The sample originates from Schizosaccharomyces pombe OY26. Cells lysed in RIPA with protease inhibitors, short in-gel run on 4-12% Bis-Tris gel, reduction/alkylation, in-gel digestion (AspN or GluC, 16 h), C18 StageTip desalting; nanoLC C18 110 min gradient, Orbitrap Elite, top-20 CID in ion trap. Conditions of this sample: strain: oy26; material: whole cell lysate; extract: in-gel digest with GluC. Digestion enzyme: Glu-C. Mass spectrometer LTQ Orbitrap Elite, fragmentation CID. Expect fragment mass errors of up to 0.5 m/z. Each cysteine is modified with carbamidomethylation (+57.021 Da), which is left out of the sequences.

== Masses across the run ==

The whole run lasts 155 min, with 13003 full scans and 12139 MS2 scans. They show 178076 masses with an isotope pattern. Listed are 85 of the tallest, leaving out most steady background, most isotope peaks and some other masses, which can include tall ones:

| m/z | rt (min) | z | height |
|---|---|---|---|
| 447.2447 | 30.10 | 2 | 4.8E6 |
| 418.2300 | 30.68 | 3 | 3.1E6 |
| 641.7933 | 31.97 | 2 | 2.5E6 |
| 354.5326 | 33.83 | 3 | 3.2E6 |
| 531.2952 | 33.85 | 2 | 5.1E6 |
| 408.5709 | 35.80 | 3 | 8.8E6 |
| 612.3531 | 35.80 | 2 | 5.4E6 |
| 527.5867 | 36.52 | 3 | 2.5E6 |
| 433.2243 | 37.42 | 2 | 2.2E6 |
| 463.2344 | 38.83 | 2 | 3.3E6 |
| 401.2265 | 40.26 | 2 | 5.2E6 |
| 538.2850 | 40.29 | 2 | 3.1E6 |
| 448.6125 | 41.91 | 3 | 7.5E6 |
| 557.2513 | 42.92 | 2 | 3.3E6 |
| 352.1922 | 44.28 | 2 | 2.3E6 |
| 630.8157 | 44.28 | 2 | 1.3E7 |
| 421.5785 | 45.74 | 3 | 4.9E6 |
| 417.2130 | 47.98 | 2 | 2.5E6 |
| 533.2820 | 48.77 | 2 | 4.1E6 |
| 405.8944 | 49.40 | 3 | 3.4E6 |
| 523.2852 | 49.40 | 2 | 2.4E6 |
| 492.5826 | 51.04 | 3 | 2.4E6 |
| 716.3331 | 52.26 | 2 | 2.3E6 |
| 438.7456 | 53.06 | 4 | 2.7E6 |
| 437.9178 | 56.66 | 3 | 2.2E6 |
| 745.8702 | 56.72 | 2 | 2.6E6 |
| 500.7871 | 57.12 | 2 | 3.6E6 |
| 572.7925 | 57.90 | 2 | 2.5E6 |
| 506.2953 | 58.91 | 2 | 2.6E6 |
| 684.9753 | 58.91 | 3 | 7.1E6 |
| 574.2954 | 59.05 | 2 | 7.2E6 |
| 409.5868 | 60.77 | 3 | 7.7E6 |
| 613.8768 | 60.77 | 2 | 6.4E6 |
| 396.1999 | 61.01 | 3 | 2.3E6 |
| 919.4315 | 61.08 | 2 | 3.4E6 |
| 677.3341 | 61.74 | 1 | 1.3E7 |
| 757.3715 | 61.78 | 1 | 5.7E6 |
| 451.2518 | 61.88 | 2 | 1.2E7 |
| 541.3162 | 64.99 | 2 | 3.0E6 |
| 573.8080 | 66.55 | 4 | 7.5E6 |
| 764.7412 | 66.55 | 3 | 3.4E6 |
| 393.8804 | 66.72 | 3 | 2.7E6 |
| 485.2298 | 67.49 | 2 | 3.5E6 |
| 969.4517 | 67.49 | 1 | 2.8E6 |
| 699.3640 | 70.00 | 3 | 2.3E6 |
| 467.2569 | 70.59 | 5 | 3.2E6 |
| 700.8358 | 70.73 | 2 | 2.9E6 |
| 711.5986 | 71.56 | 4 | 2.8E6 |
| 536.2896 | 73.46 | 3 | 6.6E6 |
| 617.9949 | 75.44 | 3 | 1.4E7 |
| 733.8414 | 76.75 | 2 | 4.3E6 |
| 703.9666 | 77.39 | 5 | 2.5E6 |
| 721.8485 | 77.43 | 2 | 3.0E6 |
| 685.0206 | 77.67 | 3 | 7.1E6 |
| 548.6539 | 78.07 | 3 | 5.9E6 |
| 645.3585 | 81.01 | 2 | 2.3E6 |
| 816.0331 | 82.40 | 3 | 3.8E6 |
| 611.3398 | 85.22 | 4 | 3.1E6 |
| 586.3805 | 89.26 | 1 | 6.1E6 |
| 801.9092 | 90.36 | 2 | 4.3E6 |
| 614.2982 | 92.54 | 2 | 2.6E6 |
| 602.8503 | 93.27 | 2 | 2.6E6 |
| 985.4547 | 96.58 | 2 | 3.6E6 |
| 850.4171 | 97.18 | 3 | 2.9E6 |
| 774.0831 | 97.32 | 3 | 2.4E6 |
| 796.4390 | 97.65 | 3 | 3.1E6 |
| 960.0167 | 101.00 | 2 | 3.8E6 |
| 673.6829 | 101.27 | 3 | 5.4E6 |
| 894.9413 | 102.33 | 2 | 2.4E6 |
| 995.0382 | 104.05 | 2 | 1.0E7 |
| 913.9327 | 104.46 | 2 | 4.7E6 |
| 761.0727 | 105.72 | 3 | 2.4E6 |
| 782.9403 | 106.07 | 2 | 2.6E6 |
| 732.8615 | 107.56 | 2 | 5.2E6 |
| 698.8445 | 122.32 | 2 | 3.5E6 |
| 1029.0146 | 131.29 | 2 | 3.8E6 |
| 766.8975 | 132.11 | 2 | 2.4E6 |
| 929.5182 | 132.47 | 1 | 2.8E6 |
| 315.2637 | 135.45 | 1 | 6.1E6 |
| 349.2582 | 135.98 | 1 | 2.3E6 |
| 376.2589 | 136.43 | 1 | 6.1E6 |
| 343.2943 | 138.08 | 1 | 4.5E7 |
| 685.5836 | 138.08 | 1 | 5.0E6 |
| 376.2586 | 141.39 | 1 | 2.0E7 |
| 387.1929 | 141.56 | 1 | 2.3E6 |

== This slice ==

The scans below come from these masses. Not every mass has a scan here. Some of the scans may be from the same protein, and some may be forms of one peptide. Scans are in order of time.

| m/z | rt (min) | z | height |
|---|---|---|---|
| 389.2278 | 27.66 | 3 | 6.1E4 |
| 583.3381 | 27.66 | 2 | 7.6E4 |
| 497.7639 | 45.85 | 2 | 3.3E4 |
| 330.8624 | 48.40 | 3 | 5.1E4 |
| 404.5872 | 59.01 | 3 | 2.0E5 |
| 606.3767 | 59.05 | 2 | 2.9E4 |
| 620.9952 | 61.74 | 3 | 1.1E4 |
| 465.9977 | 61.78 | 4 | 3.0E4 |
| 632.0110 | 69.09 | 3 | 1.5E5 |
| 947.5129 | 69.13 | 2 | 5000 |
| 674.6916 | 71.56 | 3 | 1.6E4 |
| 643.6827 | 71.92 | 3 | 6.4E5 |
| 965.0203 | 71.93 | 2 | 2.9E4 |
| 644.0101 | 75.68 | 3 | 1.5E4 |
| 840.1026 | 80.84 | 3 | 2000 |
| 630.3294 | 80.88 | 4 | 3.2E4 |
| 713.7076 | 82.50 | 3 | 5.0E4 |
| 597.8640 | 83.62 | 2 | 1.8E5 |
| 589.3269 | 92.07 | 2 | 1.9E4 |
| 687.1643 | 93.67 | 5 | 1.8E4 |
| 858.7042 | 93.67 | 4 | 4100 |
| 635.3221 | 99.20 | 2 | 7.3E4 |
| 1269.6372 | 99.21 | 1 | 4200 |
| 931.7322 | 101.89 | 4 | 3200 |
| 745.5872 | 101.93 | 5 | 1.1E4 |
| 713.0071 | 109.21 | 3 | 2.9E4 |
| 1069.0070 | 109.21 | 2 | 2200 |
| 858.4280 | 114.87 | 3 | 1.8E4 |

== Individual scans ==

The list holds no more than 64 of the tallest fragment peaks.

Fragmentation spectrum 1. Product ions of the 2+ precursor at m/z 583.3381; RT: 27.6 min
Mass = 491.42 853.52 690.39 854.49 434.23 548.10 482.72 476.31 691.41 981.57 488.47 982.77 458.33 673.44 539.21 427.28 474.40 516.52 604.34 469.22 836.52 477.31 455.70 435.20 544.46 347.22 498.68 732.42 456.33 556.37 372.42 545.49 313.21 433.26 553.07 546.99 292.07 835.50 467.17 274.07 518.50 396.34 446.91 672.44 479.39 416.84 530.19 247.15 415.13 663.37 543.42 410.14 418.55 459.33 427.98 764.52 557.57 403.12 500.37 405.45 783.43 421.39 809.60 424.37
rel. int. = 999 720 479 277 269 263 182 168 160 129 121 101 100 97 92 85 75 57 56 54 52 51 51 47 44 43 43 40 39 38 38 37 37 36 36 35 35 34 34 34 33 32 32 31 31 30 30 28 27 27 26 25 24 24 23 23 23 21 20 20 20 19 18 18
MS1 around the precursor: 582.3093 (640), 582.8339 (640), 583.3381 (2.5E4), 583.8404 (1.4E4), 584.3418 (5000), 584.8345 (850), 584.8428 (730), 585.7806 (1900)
Peaks accounted for:
y3 347.22
y4 434.23
y6 690.39
y7 853.52
y7^2+ 427.28
y8 981.57
y8^2+ 491.42
y9^2+ 548.10
b3 313.21
b4 476.31
b5 604.34
b6 732.42
b8^2+ 488.47
y6-H2O 672.44
y6-NH3 673.44
y7-H2O 835.50
y7-NH3 836.52
b4-H2O 458.33
y4 isotope 435.20
b4 isotope 477.31
y6 isotope 691.41
y7 isotope 854.49
y8 isotope 982.77
Peptide candidates:
  AIKYQKSRTA, 99%
Source protein: Carbamoyl phosphate synthase arginine-specific small chain (arg5, O60060)

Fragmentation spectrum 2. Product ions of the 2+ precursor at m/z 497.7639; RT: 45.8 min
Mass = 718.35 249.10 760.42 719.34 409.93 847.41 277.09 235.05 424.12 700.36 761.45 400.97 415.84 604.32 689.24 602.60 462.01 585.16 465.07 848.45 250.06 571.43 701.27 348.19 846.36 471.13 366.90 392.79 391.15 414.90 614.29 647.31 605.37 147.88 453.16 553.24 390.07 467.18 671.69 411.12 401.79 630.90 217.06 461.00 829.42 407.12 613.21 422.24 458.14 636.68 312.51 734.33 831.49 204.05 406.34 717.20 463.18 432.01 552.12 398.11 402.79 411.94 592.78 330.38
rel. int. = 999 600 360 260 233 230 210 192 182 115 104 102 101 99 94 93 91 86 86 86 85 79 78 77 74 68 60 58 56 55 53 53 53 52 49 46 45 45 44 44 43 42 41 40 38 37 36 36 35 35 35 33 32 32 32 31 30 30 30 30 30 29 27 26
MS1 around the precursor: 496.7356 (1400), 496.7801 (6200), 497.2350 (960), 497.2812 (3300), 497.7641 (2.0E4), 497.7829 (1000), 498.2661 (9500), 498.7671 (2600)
Peaks accounted for:
y2 235.05
y3 348.19
y5 604.32
y6 718.35
y7 831.49
b2 277.09
b3 391.15
b5 647.31
b6 760.42
b7 847.41
y2-H2O 217.06
y4-H2O 458.14
y6-H2O 700.36
b7-H2O 829.42
a2 249.10
y6 isotope 719.34
b6 isotope 761.45
b7 isotope 848.45
Peptide candidates:
  YINKQLSE, 99%
Source protein: Probable phosphoadenosine phosphosulfate reductase (met16, Q10270)

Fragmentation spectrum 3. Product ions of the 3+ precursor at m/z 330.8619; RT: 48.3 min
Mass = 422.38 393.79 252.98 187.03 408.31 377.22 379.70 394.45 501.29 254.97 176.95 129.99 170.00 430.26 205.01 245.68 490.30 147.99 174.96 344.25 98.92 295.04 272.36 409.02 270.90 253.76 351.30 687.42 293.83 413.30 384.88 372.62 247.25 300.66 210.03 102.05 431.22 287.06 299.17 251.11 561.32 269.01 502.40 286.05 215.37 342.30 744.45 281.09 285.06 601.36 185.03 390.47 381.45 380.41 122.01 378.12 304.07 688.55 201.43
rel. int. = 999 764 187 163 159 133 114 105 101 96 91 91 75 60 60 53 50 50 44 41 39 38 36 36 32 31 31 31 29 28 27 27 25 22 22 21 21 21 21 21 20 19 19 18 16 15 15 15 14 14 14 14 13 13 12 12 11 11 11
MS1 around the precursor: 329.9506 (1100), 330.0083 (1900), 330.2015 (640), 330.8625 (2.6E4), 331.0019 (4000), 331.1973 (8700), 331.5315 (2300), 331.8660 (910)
Peaks accounted for: -
Peptide candidates: unidentified

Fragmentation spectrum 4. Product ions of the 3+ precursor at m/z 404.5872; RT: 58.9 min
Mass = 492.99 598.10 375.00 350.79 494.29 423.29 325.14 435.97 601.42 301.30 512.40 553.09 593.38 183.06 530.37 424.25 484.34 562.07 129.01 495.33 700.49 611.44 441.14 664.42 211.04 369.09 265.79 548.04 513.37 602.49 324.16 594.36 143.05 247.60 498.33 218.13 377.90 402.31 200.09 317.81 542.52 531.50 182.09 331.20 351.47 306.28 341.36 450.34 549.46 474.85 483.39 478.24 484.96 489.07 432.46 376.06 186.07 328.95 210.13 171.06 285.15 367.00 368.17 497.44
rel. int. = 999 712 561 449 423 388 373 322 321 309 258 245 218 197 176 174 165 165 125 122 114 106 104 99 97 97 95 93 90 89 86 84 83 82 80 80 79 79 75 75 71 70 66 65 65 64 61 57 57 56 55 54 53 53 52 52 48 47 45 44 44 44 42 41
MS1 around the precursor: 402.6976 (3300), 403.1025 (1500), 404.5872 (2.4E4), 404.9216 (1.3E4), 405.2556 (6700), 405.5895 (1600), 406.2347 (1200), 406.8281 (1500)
Peaks accounted for:
y2 218.13
y3 331.20
y4 402.31
y5 530.37
y5^2+ 265.79
y6 601.42
y6^2+ 301.30
y7 700.49
y7^2+ 350.79
y9^2+ 435.97
y10^2+ 492.99
y11^2+ 542.52
b6 611.44
b6^2+ 306.28
b11^2+ 562.07
b11^3+ 375.00
b2-H2O 210.13
b3-H2O 324.16
b3-NH3 325.14
b4-H2O 423.29
b5-H2O 494.29
b6-H2O 593.38
b7-H2O 664.42
b11-H2O^2+ 553.09
b9^2+ or b4 441.14
a5 or y10-NH3^2+ 484.34
y5-H2O or b5 512.40
b5-H2O isotope 495.33
y5 isotope 531.50
b6-H2O isotope 594.36
y6 isotope 602.49
Peptide candidates:
  QVNVAVAKALKA, 99%
Source protein: Large ribosomal subunit protein eL14 (rpl14, O94238)

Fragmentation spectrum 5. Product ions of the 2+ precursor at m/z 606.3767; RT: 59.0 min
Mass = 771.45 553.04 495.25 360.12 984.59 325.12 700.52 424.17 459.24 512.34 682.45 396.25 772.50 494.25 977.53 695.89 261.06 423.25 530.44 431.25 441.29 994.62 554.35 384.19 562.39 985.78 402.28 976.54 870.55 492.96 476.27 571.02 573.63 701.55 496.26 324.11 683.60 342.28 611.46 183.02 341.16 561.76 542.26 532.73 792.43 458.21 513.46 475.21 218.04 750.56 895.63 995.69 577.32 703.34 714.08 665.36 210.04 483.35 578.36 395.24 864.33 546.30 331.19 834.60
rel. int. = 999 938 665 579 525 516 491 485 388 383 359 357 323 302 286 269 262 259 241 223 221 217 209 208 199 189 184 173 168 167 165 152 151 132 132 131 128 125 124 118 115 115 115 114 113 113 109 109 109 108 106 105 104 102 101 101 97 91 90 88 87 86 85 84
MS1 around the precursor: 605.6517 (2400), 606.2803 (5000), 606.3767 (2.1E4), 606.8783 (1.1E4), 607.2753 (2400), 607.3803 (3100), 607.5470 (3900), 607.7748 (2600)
Same neutral mass as scan 4, in a different charge state and at about the same time. Recurring here: scan 4's b6, y3, y4, y5, y7 and y10^2+.
Peaks accounted for:
y3 331.19
y4 402.28
y5 530.44
y7 700.52
y8 771.45
y9 870.55
y10 984.59
y10^2+ 492.96
b3 342.28
b4 441.29
b5 512.34
b6 611.46
b7 682.45
b10 994.62
b3-H2O 324.11
b3-NH3 325.12
b4-H2O 423.25
b4-NH3 424.17
b5-H2O 494.25
b5-NH3 495.25
b7-NH3 665.36
b8-H2O 792.43
b10-H2O 976.54
b5-NH3 isotope 496.26
b5 isotope 513.46
b7 isotope 683.60
y7 isotope 701.55
y8 isotope 772.50
y10 isotope 985.78
b10 isotope 995.69
Peptide candidates:
  QVNVAVAKALKA, 99%
Source protein: Large ribosomal subunit protein eL14 (rpl14, O94238)

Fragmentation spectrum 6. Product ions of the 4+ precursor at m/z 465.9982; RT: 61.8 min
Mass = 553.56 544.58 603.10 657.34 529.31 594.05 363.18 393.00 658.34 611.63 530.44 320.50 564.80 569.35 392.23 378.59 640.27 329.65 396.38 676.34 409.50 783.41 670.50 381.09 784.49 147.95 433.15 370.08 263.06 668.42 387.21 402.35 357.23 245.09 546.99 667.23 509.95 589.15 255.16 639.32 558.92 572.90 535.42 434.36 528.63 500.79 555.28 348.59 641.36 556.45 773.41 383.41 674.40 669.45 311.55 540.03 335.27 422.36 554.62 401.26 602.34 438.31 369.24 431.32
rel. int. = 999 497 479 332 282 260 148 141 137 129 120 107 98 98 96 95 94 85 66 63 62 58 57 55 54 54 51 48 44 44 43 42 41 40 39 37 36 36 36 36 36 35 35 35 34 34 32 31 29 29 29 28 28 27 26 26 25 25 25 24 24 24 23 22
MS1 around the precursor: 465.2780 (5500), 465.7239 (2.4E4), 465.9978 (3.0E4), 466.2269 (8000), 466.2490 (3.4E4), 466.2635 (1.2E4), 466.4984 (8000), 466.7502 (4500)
Peaks accounted for:
y1 147.95
y2 245.09
y4 529.31
y5 657.34
y5^2+ 329.65
y6^2+ 378.59
b11^2+ 553.56
b12^2+ 603.10
b11-H2O^2+ 544.58
b12-H2O^2+ 594.05
y4 isotope 530.44
y5 isotope 658.34
Peptide candidates:
  GIAHVSRPISSVQFHPE, 99%
Source protein: Carbamoyl phosphate synthase arginine-specific small chain (arg5, O60060)

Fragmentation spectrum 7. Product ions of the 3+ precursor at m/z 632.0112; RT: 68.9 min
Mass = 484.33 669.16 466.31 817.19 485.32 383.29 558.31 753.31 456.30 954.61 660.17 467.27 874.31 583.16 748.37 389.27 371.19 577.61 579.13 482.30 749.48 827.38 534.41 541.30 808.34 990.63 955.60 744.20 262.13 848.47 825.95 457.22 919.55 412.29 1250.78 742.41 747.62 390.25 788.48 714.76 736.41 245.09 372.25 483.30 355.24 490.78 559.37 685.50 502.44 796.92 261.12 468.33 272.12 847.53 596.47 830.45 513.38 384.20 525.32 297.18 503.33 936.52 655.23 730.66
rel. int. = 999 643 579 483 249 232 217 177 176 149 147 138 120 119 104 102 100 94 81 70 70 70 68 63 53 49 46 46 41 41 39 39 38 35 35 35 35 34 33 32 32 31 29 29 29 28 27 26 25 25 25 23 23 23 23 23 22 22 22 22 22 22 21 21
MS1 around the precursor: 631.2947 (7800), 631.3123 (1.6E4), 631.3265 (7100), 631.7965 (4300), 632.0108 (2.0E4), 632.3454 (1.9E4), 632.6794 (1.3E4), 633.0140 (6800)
Peaks accounted for:
y2 262.13
y5 558.31
y8 827.38
b3 383.29
b6 736.41
b9^2+ 534.41
b10^3+ 389.27
b12^2+ 669.16
b14^2+ 753.31
b15^2+ 817.19
b16^2+ 874.31
y2-NH3 245.09
y5-NH3 541.30
b12-H2O^2+ 660.17
a3 355.24
b10^2+ or b16^3+ 583.16
b3 isotope 384.20
y5 isotope 559.37
Peptide candidates:
  RILPKQPSFPTAPAQNE, 99%
Source protein: Carbamoyl phosphate synthase arginine-specific small chain (arg5, O60060)

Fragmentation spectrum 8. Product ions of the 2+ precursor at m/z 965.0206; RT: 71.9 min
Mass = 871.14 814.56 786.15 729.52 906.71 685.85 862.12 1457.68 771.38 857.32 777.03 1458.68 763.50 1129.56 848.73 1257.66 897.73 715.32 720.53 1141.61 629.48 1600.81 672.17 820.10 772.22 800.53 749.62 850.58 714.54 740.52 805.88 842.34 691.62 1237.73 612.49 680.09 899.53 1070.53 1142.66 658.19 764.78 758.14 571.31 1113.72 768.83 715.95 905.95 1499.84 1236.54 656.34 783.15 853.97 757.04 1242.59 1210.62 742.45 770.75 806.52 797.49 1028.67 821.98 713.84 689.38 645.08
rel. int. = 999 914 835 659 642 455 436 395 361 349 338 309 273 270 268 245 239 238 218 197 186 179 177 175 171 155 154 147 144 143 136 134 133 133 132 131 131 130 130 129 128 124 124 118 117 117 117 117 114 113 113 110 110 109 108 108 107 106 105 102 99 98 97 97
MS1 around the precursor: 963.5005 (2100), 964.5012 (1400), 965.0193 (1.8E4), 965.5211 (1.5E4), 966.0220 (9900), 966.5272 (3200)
Peaks accounted for:
y6 571.31
y11 1129.56
y13 1257.66
y13^2+ 629.48
y16 1499.84
y17 1600.81
b9 800.53
b11 1070.53
b12 1141.61
b15 1457.68
b16^2+ 786.15
b17^2+ 814.56
b18^2+ 871.14
b19^2+ 906.71
b8 or b15^2+ 729.52
b12 isotope 1142.66
b15 isotope 1458.68
Peptide candidates:
  SLKTGNAGARNACGVIGIAV, 99%
Source protein: Superoxide dismutase [Cu-Zn] (sod1, P28758)

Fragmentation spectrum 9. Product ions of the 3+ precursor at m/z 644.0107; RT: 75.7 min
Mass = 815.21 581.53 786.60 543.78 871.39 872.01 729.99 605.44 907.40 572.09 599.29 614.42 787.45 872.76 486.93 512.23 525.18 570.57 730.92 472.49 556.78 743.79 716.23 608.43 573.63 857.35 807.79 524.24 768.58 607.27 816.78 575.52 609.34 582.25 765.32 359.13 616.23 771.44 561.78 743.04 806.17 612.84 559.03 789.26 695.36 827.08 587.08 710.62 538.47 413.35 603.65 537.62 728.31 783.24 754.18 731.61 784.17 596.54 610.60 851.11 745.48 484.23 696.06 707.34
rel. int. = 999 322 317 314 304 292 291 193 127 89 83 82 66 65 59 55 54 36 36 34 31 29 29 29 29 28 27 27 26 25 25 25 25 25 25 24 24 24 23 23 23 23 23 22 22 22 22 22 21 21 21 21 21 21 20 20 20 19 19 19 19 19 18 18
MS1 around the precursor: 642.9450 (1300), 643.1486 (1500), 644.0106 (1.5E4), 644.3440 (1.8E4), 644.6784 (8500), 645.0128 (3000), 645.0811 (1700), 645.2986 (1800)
Peaks accounted for:
y4 359.13
b12^2+ 572.09
b15^2+ 729.99
b16^2+ 786.60
b17^2+ 815.21
b17^3+ 543.78
b18^2+ 871.39
b18^3+ 581.53
b19^2+ 907.40
b19^3+ 605.44
Peptide candidates:
  SLKTGNAGARN[+0.9840]ACGVIGIAV, 70%
  SLKTGN[+0.9840]AGARNACGVIGIAV, 10%
Positional isomers that this scan does not fully resolve.
Source protein: Superoxide dismutase [Cu-Zn] (sod1, P28758), if the peptide is right

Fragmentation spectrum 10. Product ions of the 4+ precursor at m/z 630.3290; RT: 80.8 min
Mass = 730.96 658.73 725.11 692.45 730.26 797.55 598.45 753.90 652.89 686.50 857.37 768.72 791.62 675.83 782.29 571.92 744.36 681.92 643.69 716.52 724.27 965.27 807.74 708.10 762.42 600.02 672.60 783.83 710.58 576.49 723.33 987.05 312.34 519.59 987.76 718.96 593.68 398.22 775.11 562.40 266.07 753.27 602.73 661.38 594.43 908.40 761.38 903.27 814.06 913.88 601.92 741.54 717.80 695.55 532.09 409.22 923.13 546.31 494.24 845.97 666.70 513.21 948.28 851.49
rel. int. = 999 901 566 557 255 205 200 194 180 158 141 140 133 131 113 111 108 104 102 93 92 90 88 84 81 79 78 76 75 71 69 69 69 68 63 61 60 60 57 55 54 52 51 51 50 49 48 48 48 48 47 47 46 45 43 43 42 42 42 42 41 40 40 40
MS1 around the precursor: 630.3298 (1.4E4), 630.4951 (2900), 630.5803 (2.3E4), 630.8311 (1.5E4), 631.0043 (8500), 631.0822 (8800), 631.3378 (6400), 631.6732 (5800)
Peaks accounted for:
y3 398.22
y6 761.38
y7 908.40
y11^2+ 661.38
y12^2+ 725.11
y13^2+ 782.29
y14^2+ 845.97
y17^2+ 987.05
y17^3+ 658.73
y18^3+ 692.45
b5 546.31
b19^3+ 708.10
y12-H2O^2+ 716.52
Peptide candidates:
  [+42.0106]-SSIDTPANKLQAKTLFHPEHLE, 99%
Source protein: Probable phosphoadenosine phosphosulfate reductase (met16, Q10270)

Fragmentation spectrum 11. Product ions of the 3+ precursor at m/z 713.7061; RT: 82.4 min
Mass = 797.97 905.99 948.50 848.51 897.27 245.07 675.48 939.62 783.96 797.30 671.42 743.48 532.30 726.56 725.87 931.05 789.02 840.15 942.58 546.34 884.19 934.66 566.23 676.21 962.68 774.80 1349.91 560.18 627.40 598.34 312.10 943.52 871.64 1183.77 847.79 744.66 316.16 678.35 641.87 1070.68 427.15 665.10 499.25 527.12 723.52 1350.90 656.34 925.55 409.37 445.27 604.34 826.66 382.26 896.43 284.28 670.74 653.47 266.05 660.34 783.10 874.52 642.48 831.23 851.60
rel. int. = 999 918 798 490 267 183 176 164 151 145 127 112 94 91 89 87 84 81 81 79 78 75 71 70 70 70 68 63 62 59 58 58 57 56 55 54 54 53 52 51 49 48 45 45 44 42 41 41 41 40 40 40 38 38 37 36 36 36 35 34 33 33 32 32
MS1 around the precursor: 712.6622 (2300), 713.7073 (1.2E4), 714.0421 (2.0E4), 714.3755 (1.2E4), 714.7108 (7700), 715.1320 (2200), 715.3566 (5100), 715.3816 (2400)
Against scan 10, the neutral mass is about 379.19 Da lighter. Shared peaks include that scan's b5. Shifted by that mass, divided by the ion's charge: scan 10's y6 to 382.26 (y3 here), y14^2+ to 656.34 (y11^2+ here), y17^3+ to 532.30 (y14^3+ here).
Peaks accounted for:
y2 245.07
y3 382.26
y5 642.48
y6 743.48
y7 871.64
y8 942.58
y9 1070.68
y10 1183.77
y11^2+ 656.34
y14^3+ 532.30
b4 445.27
b5 546.34
b17^2+ 948.50
y8-NH3 925.55
b15-H2O^2+ or y14^2+ 797.30
y6 isotope 744.66
y8 isotope 943.52
Peptide candidates:
  [+42.0106]-SSIDTPANKLQAKTLFHPE, 99%
Source protein: Probable phosphoadenosine phosphosulfate reductase (met16, Q10270)

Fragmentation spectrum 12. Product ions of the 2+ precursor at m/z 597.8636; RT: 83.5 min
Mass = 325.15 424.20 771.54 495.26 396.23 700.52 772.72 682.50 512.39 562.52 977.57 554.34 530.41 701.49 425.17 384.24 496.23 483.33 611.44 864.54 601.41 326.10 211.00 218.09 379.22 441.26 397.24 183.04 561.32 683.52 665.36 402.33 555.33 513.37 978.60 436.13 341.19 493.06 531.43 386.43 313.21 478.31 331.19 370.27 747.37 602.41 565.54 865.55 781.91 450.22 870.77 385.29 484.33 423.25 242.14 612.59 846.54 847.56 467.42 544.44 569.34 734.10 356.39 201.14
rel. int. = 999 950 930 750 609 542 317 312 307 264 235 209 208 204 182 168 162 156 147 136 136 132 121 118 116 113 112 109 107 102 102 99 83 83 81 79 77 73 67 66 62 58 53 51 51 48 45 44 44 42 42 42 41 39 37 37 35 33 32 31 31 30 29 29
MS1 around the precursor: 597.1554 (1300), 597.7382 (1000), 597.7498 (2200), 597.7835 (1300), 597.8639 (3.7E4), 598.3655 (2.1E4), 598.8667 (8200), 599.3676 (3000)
Compared with scan 5, the neutral mass is about 17.03 Da lighter. Shared peaks include that scan's y3, y4, y5, y7 and y8. Moved by the same mass: scan 5's b3 to 325.15, b4 to 424.20, b5 to 495.26, b7 to 665.36, b10 to 977.57.
Peaks accounted for:
y2 218.09
y3 331.19
y4 402.33
y5 530.41
y6 601.41
y7 700.52
y8 771.54
y8^2+ 386.43
b2 211.00
b3 325.15
b4 424.20
b5 495.26
b7 665.36
b9 864.54
b10 977.57
y2-NH3 201.14
y3-H2O 313.21
y4-H2O 384.24
y5-H2O 512.39
b5-NH3 478.31
b9-H2O 846.54
a2 183.04
a4 396.23
b4 isotope 425.17
b5 isotope 496.23
y5 isotope 531.43
y6 isotope 602.41
y7 isotope 701.49
y8 isotope 772.72
b9 isotope 865.55
b10 isotope 978.60
Peptide candidates:
  [-17.0265]-QVNVAVAKALKA, 99%
Source protein: Large ribosomal subunit protein eL14 (rpl14, O94238)

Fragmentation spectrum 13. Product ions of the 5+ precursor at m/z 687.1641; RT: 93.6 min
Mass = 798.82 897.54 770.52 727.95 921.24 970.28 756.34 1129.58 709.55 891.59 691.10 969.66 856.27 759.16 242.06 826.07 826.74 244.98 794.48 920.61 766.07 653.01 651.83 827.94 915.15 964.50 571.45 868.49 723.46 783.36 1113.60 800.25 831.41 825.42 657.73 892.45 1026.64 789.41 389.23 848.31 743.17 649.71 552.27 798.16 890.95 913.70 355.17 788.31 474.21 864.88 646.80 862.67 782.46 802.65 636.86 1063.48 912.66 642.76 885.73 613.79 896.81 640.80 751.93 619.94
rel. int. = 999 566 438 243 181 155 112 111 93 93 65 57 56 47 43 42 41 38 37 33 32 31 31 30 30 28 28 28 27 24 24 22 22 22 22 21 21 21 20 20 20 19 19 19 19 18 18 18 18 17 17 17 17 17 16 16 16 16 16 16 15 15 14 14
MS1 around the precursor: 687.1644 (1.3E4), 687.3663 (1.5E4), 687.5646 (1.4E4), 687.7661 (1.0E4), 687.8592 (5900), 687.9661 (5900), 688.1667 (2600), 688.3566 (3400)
Peaks accounted for:
y12^2+ 653.01
y13^2+ 709.55
y16^2+ 856.27
y21^2+ 1113.60
y25^3+ 897.54
y26^3+ 921.24
y27^3+ 970.28
b2 242.06
y25-NH3^3+ or y25-H2O^3+ 891.59
Peptide candidates:
  IQLGLFAPTQHTSTLIGHVLTSRTGSETVTHE, 90%
Source protein: Uncharacterized N-acetyltransferase C9.02c (SPAC9.02c, Q9UT25)

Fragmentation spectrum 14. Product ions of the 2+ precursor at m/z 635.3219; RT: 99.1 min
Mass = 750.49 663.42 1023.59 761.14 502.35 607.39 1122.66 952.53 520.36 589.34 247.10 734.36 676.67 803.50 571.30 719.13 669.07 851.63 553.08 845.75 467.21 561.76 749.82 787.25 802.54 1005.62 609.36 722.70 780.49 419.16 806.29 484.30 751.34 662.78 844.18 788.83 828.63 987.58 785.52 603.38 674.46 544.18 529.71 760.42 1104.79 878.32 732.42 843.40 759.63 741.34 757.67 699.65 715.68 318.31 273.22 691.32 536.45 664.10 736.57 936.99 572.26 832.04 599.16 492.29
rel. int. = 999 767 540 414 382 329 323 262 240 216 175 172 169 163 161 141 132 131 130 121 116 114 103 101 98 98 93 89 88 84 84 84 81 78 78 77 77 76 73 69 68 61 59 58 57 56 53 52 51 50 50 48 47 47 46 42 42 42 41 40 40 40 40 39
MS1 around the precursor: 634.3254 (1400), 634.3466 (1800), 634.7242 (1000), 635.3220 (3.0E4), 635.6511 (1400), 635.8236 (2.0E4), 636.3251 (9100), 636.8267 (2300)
Peaks accounted for:
y2 247.10
y4 467.21
y6 663.42
y7 750.49
y8 851.63
y9 952.53
b3 318.31
b4 419.16
b5 520.36
b6 607.39
b8 803.50
b10 1023.59
b11 1122.66
y7-H2O 732.42
b5-H2O 502.35
b6-H2O 589.34
b8-H2O 785.52
b10-H2O 1005.62
b11-H2O 1104.79
a5 492.29
y7 isotope 751.34
Peptide candidates:
  AVFTTSPVGYVE, 99%
Source protein: Carbamoyl phosphate synthase arginine-specific small chain (arg5, O60060)

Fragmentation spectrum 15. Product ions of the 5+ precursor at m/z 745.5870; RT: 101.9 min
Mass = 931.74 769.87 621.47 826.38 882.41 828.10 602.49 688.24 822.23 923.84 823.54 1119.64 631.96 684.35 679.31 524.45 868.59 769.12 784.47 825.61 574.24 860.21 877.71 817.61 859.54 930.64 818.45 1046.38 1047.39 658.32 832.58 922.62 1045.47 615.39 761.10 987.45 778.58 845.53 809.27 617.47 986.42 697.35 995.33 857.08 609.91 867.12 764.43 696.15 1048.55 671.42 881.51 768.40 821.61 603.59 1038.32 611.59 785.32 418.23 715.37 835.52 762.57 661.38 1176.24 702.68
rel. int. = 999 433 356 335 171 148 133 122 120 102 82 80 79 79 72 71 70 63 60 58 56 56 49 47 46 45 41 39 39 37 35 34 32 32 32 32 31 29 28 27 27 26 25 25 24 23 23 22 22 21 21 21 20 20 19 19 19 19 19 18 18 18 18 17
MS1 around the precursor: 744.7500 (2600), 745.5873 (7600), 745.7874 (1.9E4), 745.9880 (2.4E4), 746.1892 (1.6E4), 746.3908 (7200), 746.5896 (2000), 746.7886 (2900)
Peaks accounted for:
y10^2+ 602.49
y14^2+ 826.38
y15^2+ 882.41
y16^3+ 621.47
y21^3+ 822.23
b7 764.43
b12^2+ 688.24
b16-H2O^2+ or b16-NH3^2+ 923.84
Peptide candidates:
  SLTDPSYKQQILIFTQPLIGNYGVPDCKKRDE, 90%
Source protein: Carbamoyl phosphate synthase arginine-specific small chain (arg5, O60060)

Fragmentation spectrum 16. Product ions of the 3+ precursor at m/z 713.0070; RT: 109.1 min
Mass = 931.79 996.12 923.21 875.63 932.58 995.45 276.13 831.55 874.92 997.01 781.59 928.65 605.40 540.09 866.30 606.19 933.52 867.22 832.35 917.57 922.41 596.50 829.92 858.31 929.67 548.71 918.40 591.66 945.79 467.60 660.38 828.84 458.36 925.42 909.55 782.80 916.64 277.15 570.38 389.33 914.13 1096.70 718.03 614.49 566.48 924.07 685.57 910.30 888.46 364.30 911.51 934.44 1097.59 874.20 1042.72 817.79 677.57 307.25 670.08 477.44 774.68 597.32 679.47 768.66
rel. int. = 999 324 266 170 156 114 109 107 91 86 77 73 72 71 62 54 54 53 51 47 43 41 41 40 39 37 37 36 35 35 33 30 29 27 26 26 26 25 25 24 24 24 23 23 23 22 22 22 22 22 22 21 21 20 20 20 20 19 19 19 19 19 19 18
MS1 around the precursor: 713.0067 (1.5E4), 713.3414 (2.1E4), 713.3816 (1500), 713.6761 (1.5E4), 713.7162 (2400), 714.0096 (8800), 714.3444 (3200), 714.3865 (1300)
Peaks accounted for:
y2 276.13
y3 389.33
y6 781.59
y7 928.65
b6 570.38
b7 685.57
b10 1096.70
b11^2+ 605.40
b15^2+ 874.92
b16^2+ 931.79
b17^2+ 995.45
y7 isotope 929.67
Peptide candidates:
  ARGGPMDTFYLFDNYIKE, 99%
Source protein: Carbamoyl phosphate synthase arginine-specific small chain (arg5, O60060)

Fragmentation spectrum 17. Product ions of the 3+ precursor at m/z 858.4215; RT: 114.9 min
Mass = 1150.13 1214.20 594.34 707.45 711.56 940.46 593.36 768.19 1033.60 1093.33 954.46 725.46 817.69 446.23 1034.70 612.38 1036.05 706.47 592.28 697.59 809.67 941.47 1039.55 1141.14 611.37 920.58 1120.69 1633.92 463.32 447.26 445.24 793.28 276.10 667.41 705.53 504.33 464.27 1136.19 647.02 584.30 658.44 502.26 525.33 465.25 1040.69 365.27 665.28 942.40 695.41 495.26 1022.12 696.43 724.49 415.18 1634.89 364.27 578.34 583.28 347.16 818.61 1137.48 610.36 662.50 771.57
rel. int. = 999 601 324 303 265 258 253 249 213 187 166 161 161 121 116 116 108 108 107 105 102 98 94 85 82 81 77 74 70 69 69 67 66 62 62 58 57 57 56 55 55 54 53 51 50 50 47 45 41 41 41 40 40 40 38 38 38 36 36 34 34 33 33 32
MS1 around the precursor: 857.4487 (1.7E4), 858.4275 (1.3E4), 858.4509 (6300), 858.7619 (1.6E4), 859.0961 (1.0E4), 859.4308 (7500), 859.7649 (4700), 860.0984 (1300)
Peaks accounted for: -
Peptide candidates: none found

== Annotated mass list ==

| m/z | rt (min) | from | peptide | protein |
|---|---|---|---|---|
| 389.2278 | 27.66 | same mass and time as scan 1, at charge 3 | AIKYQKSRTA | arg5 |
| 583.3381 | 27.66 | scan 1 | AIKYQKSRTA | arg5 |
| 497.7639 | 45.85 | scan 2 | YINKQLSE | met16 |
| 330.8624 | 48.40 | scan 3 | unknown | - |
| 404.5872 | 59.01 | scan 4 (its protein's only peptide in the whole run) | QVNVAVAKALKA | rpl14 (rests on one peptide) |
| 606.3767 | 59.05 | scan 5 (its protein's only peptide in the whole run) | QVNVAVAKALKA | rpl14 (rests on one peptide) |
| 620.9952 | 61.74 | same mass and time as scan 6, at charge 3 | GIAHVSRPISSVQFHPE | arg5 |
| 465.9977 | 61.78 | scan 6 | GIAHVSRPISSVQFHPE | arg5 |
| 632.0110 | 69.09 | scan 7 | RILPKQPSFPTAPAQNE | arg5 |
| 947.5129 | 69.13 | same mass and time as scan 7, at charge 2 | RILPKQPSFPTAPAQNE | arg5 |
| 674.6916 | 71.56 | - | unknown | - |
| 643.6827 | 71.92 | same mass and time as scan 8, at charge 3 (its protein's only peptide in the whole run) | SLKTGNAGARNACGVIGIAV | sod1 (rests on one peptide) |
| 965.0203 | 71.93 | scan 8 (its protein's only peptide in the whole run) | SLKTGNAGARNACGVIGIAV | sod1 (rests on one peptide) |
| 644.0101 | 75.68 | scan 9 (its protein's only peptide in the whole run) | SLKTGNAGARN[+0.9840]ACGVIGIAV (uncertain) | sod1, if the peptide is right (rests on one peptide) |
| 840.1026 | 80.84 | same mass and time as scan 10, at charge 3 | [+42.0106]-SSIDTPANKLQAKTLFHPEHLE | met16 |
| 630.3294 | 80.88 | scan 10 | [+42.0106]-SSIDTPANKLQAKTLFHPEHLE | met16 |
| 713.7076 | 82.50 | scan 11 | [+42.0106]-SSIDTPANKLQAKTLFHPE | met16 |
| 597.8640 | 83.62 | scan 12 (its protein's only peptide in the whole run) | [-17.0265]-QVNVAVAKALKA | rpl14 (rests on one peptide) |
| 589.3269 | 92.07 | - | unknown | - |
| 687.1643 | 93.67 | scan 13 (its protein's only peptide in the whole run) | IQLGLFAPTQHTSTLIGHVLTSRTGSETVTHE | SPAC9.02c (rests on one peptide) |
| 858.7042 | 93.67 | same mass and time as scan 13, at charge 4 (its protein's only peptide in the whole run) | IQLGLFAPTQHTSTLIGHVLTSRTGSETVTHE | SPAC9.02c (rests on one peptide) |
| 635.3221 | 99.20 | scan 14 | AVFTTSPVGYVE | arg5 |
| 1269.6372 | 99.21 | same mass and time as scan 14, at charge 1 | AVFTTSPVGYVE | arg5 |
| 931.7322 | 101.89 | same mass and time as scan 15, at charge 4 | SLTDPSYKQQILIFTQPLIGNYGVPDCKKRDE | arg5 |
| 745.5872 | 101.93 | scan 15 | SLTDPSYKQQILIFTQPLIGNYGVPDCKKRDE | arg5 |
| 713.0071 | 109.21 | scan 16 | ARGGPMDTFYLFDNYIKE | arg5 |
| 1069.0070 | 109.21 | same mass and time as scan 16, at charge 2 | ARGGPMDTFYLFDNYIKE | arg5 |
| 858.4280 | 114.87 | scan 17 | unknown | - |

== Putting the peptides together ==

- Scans 1, 6, 7, 14, 15 and 16: 6 peptides of Carbamoyl phosphate synthase arginine-specific small chain (arg5, O60060). These scans cover residues 28-44, 71-114 and 371-415 of its 415 residues.
- Scans 2, 10 and 11: 3 peptides of Probable phosphoadenosine phosphosulfate reductase (met16, Q10270). These scans cover residues 2-31 of its 266 residues.